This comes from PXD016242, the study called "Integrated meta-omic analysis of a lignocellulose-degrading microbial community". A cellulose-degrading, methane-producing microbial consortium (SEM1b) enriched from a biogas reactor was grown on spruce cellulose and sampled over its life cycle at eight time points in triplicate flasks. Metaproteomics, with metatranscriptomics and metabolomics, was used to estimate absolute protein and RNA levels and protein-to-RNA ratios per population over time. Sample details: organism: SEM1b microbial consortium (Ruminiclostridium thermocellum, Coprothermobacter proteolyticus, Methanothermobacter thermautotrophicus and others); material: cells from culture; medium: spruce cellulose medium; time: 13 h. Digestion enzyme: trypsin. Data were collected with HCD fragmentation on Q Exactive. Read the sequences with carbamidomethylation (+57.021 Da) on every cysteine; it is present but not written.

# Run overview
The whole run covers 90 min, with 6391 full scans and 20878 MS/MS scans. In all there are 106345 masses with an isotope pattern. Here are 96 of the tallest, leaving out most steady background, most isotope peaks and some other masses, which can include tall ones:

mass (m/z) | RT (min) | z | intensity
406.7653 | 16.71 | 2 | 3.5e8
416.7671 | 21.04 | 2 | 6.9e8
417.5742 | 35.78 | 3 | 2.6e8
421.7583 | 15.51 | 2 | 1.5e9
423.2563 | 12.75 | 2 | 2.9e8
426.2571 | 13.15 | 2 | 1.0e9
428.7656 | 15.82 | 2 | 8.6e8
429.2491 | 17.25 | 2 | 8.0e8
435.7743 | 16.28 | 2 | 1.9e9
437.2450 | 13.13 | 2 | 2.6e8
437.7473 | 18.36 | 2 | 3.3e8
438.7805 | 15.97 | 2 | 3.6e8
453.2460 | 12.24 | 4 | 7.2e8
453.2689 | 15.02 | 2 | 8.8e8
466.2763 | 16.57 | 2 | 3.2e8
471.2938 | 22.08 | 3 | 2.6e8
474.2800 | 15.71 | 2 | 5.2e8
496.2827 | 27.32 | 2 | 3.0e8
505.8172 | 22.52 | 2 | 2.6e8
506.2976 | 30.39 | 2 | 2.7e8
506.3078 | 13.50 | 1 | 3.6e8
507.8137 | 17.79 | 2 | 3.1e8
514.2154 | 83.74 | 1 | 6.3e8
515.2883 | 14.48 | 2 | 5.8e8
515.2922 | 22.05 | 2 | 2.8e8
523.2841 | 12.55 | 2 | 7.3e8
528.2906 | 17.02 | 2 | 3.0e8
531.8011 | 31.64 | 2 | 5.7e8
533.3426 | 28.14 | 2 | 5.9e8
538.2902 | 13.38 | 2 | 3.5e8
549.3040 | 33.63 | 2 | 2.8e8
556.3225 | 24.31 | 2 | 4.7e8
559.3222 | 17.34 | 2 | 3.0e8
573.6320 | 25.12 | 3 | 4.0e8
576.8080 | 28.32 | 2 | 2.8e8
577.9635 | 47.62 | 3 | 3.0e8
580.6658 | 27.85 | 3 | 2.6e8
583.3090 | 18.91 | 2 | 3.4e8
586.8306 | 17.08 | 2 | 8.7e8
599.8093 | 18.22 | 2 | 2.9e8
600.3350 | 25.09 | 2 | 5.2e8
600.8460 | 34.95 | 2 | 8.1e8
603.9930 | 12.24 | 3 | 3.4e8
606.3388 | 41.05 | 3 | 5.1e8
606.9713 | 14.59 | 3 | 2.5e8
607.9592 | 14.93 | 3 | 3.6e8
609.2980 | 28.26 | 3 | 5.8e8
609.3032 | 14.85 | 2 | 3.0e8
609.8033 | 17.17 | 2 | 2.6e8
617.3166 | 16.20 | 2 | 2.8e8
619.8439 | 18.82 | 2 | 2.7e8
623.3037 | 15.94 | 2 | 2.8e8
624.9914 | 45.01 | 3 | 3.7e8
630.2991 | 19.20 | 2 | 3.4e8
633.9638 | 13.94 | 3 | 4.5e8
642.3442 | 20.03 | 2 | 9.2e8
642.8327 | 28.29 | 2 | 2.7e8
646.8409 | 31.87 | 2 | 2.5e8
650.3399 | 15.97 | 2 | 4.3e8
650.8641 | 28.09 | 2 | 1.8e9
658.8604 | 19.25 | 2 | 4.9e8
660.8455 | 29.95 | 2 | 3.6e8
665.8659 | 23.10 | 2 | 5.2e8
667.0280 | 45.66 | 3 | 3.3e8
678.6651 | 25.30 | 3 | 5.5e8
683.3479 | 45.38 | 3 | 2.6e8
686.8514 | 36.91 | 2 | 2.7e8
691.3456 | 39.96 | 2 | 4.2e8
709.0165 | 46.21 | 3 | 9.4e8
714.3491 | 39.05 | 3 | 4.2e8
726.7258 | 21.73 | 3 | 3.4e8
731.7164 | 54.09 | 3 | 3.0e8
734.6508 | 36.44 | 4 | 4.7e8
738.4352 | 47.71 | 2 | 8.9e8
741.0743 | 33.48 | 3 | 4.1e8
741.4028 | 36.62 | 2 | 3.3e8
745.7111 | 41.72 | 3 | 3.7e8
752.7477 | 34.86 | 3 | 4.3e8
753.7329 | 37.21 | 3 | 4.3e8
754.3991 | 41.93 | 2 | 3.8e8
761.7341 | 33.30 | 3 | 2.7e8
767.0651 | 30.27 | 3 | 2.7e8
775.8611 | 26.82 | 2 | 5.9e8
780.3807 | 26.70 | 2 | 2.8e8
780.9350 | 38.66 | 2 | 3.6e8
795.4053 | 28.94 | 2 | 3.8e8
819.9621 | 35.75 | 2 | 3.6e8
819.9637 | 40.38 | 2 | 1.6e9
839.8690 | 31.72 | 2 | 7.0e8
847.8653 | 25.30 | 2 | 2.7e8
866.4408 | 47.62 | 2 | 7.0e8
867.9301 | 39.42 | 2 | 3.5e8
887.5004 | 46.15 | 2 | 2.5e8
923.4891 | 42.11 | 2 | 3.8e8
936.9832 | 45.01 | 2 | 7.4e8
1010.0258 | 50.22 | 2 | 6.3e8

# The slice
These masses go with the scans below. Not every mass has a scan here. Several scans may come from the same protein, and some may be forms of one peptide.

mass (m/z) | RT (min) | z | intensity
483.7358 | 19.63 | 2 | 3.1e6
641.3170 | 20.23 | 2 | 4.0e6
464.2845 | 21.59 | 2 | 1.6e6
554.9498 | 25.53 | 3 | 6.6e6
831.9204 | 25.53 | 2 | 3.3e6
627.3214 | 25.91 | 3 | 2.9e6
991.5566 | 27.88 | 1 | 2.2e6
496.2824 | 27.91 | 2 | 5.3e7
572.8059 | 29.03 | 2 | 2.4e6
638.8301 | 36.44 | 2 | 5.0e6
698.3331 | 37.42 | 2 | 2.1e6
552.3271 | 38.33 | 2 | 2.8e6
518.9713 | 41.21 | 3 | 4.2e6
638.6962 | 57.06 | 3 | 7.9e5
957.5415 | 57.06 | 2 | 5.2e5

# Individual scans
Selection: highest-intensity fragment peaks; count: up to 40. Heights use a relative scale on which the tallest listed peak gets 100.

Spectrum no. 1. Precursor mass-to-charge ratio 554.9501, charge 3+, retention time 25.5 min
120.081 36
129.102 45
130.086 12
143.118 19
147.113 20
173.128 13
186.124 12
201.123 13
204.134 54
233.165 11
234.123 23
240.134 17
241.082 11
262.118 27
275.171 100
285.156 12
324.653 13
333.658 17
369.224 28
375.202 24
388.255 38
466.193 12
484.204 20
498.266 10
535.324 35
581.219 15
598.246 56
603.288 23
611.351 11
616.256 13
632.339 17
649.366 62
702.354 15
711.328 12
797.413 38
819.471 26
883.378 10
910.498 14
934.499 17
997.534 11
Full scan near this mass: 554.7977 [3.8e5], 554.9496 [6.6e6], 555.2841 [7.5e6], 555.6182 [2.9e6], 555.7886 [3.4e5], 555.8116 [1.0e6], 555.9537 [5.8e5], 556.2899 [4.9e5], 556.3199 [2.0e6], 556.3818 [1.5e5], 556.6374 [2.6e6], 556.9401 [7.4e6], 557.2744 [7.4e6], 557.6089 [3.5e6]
Match: EEKDNLDGLNFIAGK 0.99
Source protein: Glucose-6-phosphate isomerase (pgi, A3DBX9, Acetivibrio thermocellus)
Ions assigned:
120.081 36 F immonium
129.102 45 y1-H2O
130.086 12 y1-NH3
143.118 19 ?
147.113 20 y1
173.128 13 ?
186.124 12 y2-H2O
201.123 13 ?
204.134 54 y2
233.165 11 ?
234.123 23 NF-CO internal
240.134 17 ?
241.082 11 b2-H2O
262.118 27 NF internal
275.171 100 y3
285.156 12 GLN internal
324.653 13 ?
333.658 17 ?
369.224 28 ?
375.202 24 LNF internal
388.255 38 y4
466.193 12 ?
484.204 20 b4-H2O
498.266 10 ?
535.324 35 y5
581.219 15 ?
598.246 56 b5-H2O
603.288 23 ?
611.351 11 ?
616.256 13 b5
632.339 17 y6-NH3
649.366 62 y6
702.354 15 ?
711.328 12 b6-H2O
797.413 38 ?
819.471 26 y8
883.378 10 b8-H2O
910.498 14 ?
934.499 17 y9
997.534 11 ?

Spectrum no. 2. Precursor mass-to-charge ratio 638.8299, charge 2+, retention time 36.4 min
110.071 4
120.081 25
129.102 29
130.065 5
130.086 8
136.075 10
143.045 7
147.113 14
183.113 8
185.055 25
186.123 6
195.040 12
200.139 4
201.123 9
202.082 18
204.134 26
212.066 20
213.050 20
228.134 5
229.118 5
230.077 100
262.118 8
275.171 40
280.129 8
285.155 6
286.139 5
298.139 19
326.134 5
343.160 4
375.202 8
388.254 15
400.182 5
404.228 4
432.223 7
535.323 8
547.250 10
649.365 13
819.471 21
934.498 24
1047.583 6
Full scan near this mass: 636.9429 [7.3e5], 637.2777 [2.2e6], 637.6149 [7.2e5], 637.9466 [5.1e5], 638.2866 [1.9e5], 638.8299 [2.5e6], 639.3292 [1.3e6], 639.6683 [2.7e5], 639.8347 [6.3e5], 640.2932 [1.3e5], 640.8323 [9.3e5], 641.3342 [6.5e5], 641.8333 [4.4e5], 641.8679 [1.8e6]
Against scan 1, this peptide measures about 386.18 Da lighter. Recurring here: scan 1's y1, y2, y3, y4, y5, y6, y8 and y9. Shifted by that mass: scan 1's b5 to 230.077 (b2 here).
Match: DNLDGLNFIAGK 0.99
Source protein: Glucose-6-phosphate isomerase (pgi, A3DBX9, Acetivibrio thermocellus)
Ions assigned:
110.071 4 ?
120.081 25 F immonium
129.102 29 y1-H2O
130.065 5 ?
130.086 8 y1-NH3
136.075 10 ?
143.045 7 ?
147.113 14 y1
183.113 8 ?
185.055 25 ?
186.123 6 y2-H2O
195.040 12 ?
200.139 4 NL-CO internal
201.123 9 LD-CO internal
202.082 18 a2
204.134 26 y2
212.066 20 b2-H2O
213.050 20 b2-NH3
228.134 5 NL internal
229.118 5 LD internal
230.077 100 b2
262.118 8 NF internal
275.171 40 y3
280.129 8 ?
285.155 6 GLN internal
286.139 5 LDG internal
298.139 19 ?
326.134 5 b3-NH3
343.160 4 b3
375.202 8 LNF internal
388.254 15 y4
400.182 5 NLDG internal
404.228 4 ?
432.223 7 GLNF internal
535.323 8 y5
547.250 10 ?
649.365 13 y6
819.471 21 y8
934.498 24 y9
1047.583 6 y10

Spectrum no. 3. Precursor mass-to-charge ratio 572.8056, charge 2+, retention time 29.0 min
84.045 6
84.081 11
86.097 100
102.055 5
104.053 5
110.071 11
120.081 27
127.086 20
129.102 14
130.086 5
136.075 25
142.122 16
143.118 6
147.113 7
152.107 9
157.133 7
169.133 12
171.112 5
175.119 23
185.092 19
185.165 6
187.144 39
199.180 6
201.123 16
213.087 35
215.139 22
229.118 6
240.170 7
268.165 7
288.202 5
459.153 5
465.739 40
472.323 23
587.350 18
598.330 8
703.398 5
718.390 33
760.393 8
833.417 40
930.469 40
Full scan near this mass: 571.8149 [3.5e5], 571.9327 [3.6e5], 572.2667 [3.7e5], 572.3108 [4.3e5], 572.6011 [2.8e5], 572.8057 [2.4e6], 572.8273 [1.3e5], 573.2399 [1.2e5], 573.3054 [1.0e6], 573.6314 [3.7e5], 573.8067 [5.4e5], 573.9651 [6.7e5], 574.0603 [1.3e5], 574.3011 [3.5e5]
Match: LTPDMDALIR 0.99
Source protein: Glycogen synthase (glgA, B5YA13, Coprothermobacter proteolyticus)
Ions assigned:
84.045 6 ?
84.081 11 ?
86.097 100 L/I immonium
102.055 5 ?
104.053 5 M immonium
110.071 11 ?
120.081 27 ?
127.086 20 ?
129.102 14 ?
130.086 5 ?
136.075 25 ?
142.122 16 ?
143.118 6 ?
147.113 7 ?
152.107 9 ?
157.133 7 ?
169.133 12 ?
171.112 5 ?
175.119 23 y1
185.092 19 PD-CO internal
185.165 6 ?
187.144 39 a2
199.180 6 ?
201.123 16 ?
213.087 35 PD internal
215.139 22 b2
229.118 6 ?
240.170 7 ?
268.165 7 ?
288.202 5 y2
459.153 5 PDMD internal
465.739 40 y8++
472.323 23 y4
587.350 18 y5
598.330 8 ?
703.398 5 ?
718.390 33 y6
760.393 8 ?
833.417 40 y7
930.469 40 y8

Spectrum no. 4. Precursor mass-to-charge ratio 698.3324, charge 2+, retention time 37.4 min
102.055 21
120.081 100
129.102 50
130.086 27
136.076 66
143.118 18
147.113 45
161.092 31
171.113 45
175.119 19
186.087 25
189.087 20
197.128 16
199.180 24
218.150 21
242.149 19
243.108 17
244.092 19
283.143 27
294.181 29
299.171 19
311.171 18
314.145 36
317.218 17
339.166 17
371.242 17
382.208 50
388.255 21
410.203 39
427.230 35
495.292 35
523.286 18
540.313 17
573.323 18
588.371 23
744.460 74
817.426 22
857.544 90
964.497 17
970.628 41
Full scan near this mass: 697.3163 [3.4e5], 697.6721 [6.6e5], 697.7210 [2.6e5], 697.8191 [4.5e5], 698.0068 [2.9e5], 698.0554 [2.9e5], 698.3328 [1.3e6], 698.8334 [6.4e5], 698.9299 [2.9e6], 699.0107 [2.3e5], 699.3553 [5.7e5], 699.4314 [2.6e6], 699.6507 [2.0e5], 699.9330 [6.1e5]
Match: TSNEFFNYVFK 0.99
Source protein: Aminotransferase (HA285_04790, A0A7J4MW19, Methanothermobacter thermautotrophicus)
Ions assigned:
102.055 21 E immonium
120.081 100 F immonium
129.102 50 y1-H2O
130.086 27 y1-NH3
136.076 66 Y immonium
143.118 18 ?
147.113 45 y1
161.092 31 a2
171.113 45 ?
175.119 19 ?
186.087 25 ?
189.087 20 b2
197.128 16 ?
199.180 24 ?
218.150 21 ?
242.149 19 ?
243.108 17 ?
244.092 19 ?
283.143 27 ?
294.181 29 y2
299.171 19 ?
311.171 18 ?
314.145 36 ?
317.218 17 ?
339.166 17 ?
371.242 17 ?
382.208 50 ?
388.255 21 ?
410.203 39 ?
427.230 35 ?
495.292 35 ?
523.286 18 ?
540.313 17 ?
573.323 18 ?
588.371 23 ?
744.460 74 ?
817.426 22 y6
857.544 90 ?
964.497 17 y7
970.628 41 ?

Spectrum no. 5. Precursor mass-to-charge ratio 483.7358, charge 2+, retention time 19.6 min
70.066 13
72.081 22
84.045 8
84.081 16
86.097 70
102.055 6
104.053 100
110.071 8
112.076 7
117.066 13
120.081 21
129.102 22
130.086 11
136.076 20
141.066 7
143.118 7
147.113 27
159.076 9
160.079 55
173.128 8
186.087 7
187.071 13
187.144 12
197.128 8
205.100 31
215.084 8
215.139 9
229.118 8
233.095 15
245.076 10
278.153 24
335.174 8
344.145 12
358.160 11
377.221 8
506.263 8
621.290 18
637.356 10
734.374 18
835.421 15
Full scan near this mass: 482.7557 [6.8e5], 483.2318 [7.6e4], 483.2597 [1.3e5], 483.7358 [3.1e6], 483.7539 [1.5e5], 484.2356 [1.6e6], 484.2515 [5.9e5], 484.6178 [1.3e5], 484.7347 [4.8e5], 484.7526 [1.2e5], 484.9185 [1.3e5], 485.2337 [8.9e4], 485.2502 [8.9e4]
Match: MTIDEVMK 0.99
Source protein: Glutamine synthetase, glutamate--ammonia ligase (glnA, B5Y9Y6, Coprothermobacter proteolyticus)
Ions assigned:
70.066 13 ?
72.081 22 V immonium
84.045 8 E-H2O immonium
84.081 16 K-NH3 immonium
86.097 70 L/I immonium
102.055 6 E immonium
104.053 100 M immonium
110.071 8 ?
112.076 7 ?
117.066 13 ?
120.081 21 ?
129.102 22 y1-H2O
130.086 11 y1-NH3
136.076 20 ?
141.066 7 ?
143.118 7 ?
147.113 27 y1
159.076 9 ?
160.079 55 ?
173.128 8 ?
186.087 7 ?
187.071 13 ?
187.144 12 TI-CO internal
197.128 8 TI-H2O internal
205.100 31 a2
215.084 8 b2-H2O
215.139 9 TI internal
229.118 8 ID internal
233.095 15 b2
245.076 10 DE internal
278.153 24 y2
335.174 8 ?
344.145 12 DEV internal
358.160 11 IDE internal
377.221 8 y3
506.263 8 y4
621.290 18 y5
637.356 10 ?
734.374 18 y6
835.421 15 y7

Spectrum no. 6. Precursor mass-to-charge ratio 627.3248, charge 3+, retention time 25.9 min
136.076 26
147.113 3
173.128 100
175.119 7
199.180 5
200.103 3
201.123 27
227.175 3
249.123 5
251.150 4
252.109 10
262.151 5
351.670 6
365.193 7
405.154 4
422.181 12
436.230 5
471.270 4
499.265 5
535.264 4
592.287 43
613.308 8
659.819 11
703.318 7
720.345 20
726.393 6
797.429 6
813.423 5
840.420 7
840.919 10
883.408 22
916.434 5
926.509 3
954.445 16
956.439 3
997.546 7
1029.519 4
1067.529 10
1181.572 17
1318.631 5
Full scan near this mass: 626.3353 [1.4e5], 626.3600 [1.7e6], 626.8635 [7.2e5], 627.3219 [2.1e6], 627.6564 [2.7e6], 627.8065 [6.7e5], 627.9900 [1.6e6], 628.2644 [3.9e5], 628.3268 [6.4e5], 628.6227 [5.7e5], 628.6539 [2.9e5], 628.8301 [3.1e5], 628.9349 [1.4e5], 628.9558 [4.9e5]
Match: TVFTIHNLAYQGLCSR 0.90
Source protein: Glycogen synthase (glgA, B5YA13, Coprothermobacter proteolyticus)
Ions assigned:
136.076 26 Y immonium
147.113 3 ?
173.128 100 a2
175.119 7 y1
199.180 5 ?
200.103 3 ?
201.123 27 b2
227.175 3 ?
249.123 5 FT internal
251.150 4 IH internal
252.109 10 HN internal
262.151 5 y2
351.670 6 y6-H2O++
365.193 7 IHN internal
405.154 4 y3-NH3
422.181 12 y3
436.230 5 HNLA internal
471.270 4 ?
499.265 5 FTIH internal
535.264 4 y4
592.287 43 y5
613.308 8 ?
659.819 11 y11++
703.318 7 y6-NH3
720.345 20 y6
726.393 6 ?
797.429 6 ?
813.423 5 b7
840.420 7 y14++
840.919 10 y14++ iso1
883.408 22 y7
916.434 5 ?
926.509 3 b8
954.445 16 y8
956.439 3 ?
997.546 7 b9
1029.519 4 ?
1067.529 10 y9
1181.572 17 y10
1318.631 5 y11

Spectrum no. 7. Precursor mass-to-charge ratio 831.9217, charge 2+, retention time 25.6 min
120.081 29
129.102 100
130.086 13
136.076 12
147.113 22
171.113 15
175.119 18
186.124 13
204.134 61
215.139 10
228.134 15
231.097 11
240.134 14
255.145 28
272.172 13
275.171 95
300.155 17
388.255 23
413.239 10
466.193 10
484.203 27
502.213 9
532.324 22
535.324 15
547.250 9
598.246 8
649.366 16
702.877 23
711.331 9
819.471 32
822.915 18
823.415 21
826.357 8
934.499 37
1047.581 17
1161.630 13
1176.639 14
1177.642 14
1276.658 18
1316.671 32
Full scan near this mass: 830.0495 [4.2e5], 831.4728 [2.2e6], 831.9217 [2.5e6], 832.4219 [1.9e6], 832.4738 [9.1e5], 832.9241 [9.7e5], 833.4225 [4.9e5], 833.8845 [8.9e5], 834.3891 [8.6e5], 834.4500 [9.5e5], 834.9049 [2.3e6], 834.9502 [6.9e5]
Same neutral mass as scan 1, at another charge and at about the same time. Shared peaks include that scan's y1, y2, y3, y4, y5, y6, y8 and y9.
Match: EEKDNLDGLNFIAGK 0.99
Source protein: Glucose-6-phosphate isomerase (pgi, A3DBX9, Acetivibrio thermocellus)
Ions assigned:
120.081 29 F immonium
129.102 100 y1-H2O
130.086 13 y1-NH3
136.076 12 ?
147.113 22 y1
171.113 15 GL internal
175.119 18 ?
186.124 13 y2-H2O
204.134 61 y2
215.139 10 ?
228.134 15 NL internal
231.097 11 a2
240.134 14 ?
255.145 28 ?
272.172 13 ?
275.171 95 y3
300.155 17 ?
388.255 23 y4
413.239 10 ?
466.193 10 ?
484.203 27 b4-H2O
502.213 9 b4
532.324 22 ?
535.324 15 y5
547.250 9 ?
598.246 8 b5-H2O
649.366 16 y6
702.877 23 y13++
711.331 9 b6-H2O
819.471 32 y8
822.915 18 prec-H2O++
823.415 21 prec-H2O++ iso1
826.357 8 b7-H2O
934.499 37 y9
1047.581 17 y10
1161.630 13 y11
1176.639 14 ?
1177.642 14 ?
1276.658 18 y12
1316.671 32 ?

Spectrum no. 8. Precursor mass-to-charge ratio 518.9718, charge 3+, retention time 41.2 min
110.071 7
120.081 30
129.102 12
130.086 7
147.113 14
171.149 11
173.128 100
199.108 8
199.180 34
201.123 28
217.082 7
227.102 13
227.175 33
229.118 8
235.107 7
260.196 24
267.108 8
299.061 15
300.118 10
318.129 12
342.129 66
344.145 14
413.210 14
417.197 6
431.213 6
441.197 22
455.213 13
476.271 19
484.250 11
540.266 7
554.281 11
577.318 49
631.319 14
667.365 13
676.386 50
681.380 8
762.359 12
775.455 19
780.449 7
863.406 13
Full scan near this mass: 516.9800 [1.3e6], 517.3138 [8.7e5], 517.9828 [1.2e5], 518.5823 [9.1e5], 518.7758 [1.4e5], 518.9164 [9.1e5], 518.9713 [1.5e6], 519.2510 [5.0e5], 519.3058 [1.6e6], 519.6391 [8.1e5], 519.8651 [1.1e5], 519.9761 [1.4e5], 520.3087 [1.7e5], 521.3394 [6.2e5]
Match: unassigned

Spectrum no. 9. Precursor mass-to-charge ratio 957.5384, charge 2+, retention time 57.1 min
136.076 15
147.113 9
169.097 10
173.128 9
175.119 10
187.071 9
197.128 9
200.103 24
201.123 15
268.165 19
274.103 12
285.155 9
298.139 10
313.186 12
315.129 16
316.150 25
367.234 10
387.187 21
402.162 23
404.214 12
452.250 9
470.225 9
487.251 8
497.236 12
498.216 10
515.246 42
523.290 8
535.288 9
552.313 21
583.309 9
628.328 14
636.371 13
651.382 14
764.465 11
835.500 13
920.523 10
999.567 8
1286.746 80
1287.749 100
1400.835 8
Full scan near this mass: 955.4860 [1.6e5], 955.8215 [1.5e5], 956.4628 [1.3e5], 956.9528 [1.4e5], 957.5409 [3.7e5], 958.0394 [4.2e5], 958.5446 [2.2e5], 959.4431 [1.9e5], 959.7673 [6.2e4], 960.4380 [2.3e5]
Match: LSDAQIPAVVNAVIAYAAK 0.99
Source protein: Uncharacterized protein (Cthe_3065, A3DJY2, Acetivibrio thermocellus)
Ions assigned:
136.076 15 Y immonium
147.113 9 y1
169.097 10 PA internal
173.128 9 a2
175.119 10 ?
187.071 9 DA internal
197.128 9 ?
200.103 24 AQ internal
201.123 15 b2
268.165 19 PAV internal
274.103 12 SDA internal
285.155 9 VNA internal
298.139 10 b3-H2O
313.186 12 AQI internal
315.129 16 DAQ internal
316.150 25 b3
367.234 10 PAVV internal
387.187 21 b4
402.162 23 SDAQ internal
404.214 12 ?
452.250 9 y4
470.225 9 ?
487.251 8 a5
497.236 12 b5-H2O
498.216 10 b5-NH3
515.246 42 b5
523.290 8 y5
535.288 9 ?
552.313 21 PAVVNA internal
583.309 9 ?
628.328 14 b6
636.371 13 y6
651.382 14 ?
764.465 11 ?
835.500 13 ?
920.523 10 y9
999.567 8 ?
1286.746 80 y13
1287.749 100 y13 iso1
1400.835 8 ?

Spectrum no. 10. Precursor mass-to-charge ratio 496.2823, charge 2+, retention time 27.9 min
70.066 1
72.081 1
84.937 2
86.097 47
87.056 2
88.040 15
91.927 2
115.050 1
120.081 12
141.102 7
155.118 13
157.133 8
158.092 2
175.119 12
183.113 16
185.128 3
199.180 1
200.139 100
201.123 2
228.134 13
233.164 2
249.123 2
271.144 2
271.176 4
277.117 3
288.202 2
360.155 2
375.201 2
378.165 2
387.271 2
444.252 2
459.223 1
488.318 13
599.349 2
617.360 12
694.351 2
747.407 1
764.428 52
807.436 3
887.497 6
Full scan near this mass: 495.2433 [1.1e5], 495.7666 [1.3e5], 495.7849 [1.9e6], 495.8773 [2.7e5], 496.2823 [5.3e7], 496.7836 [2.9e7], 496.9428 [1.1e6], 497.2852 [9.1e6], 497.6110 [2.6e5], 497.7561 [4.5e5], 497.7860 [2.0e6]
Match: NIFETVIR 0.99
Source protein: Glucose-6-phosphate isomerase (pgi, A3DBX9, Acetivibrio thermocellus)
Ions assigned:
70.066 1 ?
72.081 1 V immonium
84.937 2 ?
86.097 47 L/I immonium
87.056 2 a1
88.040 15 ?
91.927 2 ?
115.050 1 ?
120.081 12 F immonium
141.102 7 ?
155.118 13 ?
157.133 8 ?
158.092 2 y1-NH3
175.119 12 y1
183.113 16 TV-H2O internal
185.128 3 ?
199.180 1 ?
200.139 100 a2
201.123 2 TV internal
228.134 13 b2
233.164 2 ?
249.123 2 FE-CO internal
271.144 2 ?
271.176 4 y2-NH3
277.117 3 FE internal
288.202 2 y2
360.155 2 FET-H2O internal
375.201 2 b3
378.165 2 FET internal
387.271 2 y3
444.252 2 ?
459.223 1 ?
488.318 13 y4
599.349 2 y5-H2O
617.360 12 y5
694.351 2 ?
747.407 1 y6-NH3
764.428 52 y6
807.436 3 ?
887.497 6 ?

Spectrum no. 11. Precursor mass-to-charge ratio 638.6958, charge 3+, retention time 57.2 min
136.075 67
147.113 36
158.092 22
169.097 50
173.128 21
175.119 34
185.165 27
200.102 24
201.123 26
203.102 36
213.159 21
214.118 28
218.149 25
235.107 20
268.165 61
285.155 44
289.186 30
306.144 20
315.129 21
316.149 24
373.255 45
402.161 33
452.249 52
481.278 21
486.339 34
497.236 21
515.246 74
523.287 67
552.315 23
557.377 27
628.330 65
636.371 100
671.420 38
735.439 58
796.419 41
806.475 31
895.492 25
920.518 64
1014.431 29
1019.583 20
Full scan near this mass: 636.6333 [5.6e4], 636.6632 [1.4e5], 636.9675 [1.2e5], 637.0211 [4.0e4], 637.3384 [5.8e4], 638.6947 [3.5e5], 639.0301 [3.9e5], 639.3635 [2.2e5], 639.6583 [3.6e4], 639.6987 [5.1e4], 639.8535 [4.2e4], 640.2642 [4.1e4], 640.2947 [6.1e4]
The same neutral mass as scan 9, in a different charge state and at about the same time. Shared peaks include scan 9's b3, b5, b6, y1, y4, y5, y6 and y9.
Match: LSDAQIPAVVNAVIAYAAK 0.99
Source protein: Uncharacterized protein (Cthe_3065, A3DJY2, Acetivibrio thermocellus)
Ions assigned:
136.075 67 Y immonium
147.113 36 y1
158.092 22 ?
169.097 50 PA internal
173.128 21 a2
175.119 34 ?
185.165 27 VI-CO internal
200.102 24 AQ internal
201.123 26 b2
203.102 36 ?
213.159 21 VI internal
214.118 28 VN internal
218.149 25 y2
235.107 20 AY internal
268.165 61 PAV internal
285.155 44 VNA internal
289.186 30 y3
306.144 20 AYA internal
315.129 21 DAQ internal
316.149 24 b3
373.255 45 ?
402.161 33 SDAQ internal
452.249 52 y4
481.278 21 PAVVN internal
486.339 34 ?
497.236 21 b5-H2O
515.246 74 b5
523.287 67 y5
552.315 23 PAVVNA internal
557.377 27 ?
628.330 65 b6
636.371 100 y6
671.420 38 ?
735.439 58 y7
796.419 41 b8
806.475 31 y8
895.492 25 b9
920.518 64 y9
1014.431 29 ?
1019.583 20 y10

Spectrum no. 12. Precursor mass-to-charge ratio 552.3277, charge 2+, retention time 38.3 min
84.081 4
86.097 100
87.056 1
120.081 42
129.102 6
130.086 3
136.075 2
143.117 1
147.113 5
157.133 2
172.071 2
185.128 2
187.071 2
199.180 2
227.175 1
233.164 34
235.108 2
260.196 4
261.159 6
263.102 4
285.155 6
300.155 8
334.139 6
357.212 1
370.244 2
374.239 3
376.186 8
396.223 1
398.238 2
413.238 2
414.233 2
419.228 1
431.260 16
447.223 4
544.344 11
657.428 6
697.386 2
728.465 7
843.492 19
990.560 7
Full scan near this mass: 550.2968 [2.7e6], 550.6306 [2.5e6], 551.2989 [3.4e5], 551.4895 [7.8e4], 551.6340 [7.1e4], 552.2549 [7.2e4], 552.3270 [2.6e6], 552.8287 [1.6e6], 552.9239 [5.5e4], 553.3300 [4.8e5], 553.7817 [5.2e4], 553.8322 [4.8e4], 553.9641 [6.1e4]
Match: IFDALIGNLK 0.99
Source protein: Uncharacterized protein (Cthe_3065, A3DJY2, Acetivibrio thermocellus)
Ions assigned:
84.081 4 K-NH3 immonium
86.097 100 L/I immonium
87.056 1 N immonium
120.081 42 F immonium
129.102 6 y1-H2O
130.086 3 y1-NH3
136.075 2 ?
143.117 1 ?
147.113 5 y1
157.133 2 AL-CO internal
172.071 2 GN internal
185.128 2 AL internal
187.071 2 DA internal
199.180 2 LI-CO internal
227.175 1 LI internal
233.164 34 a2
235.108 2 FD-CO internal
260.196 4 y2
261.159 6 b2
263.102 4 FD internal
285.155 6 IGN internal
300.155 8 DAL internal
334.139 6 FDA internal
357.212 1 y3-NH3
370.244 2 ?
374.239 3 y3
376.186 8 b3
396.223 1 ?
398.238 2 LIGN internal
413.238 2 DALI internal
414.233 2 y4-NH3
419.228 1 a4
431.260 16 y4
447.223 4 b4
544.344 11 y5
657.428 6 y6
697.386 2 ?
728.465 7 y7
843.492 19 y8
990.560 7 y9

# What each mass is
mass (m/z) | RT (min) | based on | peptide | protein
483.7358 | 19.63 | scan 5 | MTIDEVMK | glnA
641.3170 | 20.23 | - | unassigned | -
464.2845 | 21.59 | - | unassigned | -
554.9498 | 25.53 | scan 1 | EEKDNLDGLNFIAGK | pgi
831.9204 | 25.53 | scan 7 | EEKDNLDGLNFIAGK | pgi
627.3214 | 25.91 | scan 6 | TVFTIHNLAYQGLCSR | glgA
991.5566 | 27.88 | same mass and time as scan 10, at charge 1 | NIFETVIR | pgi
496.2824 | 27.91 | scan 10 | NIFETVIR | pgi
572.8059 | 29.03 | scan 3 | LTPDMDALIR | glgA
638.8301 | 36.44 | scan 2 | DNLDGLNFIAGK | pgi
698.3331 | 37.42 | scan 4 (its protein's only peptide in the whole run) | TSNEFFNYVFK | Aminotransferase (A0A7J4MW19) (rests on one peptide)
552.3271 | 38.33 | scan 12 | IFDALIGNLK | Uncharacterized protein (A3DJY2)
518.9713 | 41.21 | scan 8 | unassigned | -
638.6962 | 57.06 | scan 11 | LSDAQIPAVVNAVIAYAAK | Uncharacterized protein (A3DJY2)
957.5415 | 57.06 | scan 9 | LSDAQIPAVVNAVIAYAAK | Uncharacterized protein (A3DJY2)

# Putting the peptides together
- Scans 1, 2, 7 and 10: 3 peptides of Glucose-6-phosphate isomerase (pgi, A3DBX9, Acetivibrio thermocellus). These scans cover residues 323-330 and 342-356 of its 448 residues.
- Scans 3 and 6: 2 peptides of Glycogen synthase (glgA, B5YA13, Coprothermobacter proteolyticus). These scans cover residues 153-168 and 176-185 of its 467 residues.
- Scans 9, 11 and 12: 2 peptides of Uncharacterized protein (Cthe_3065, A3DJY2, Acetivibrio thermocellus). These scans cover residues 150-159 and 178-196 of its 413 residues.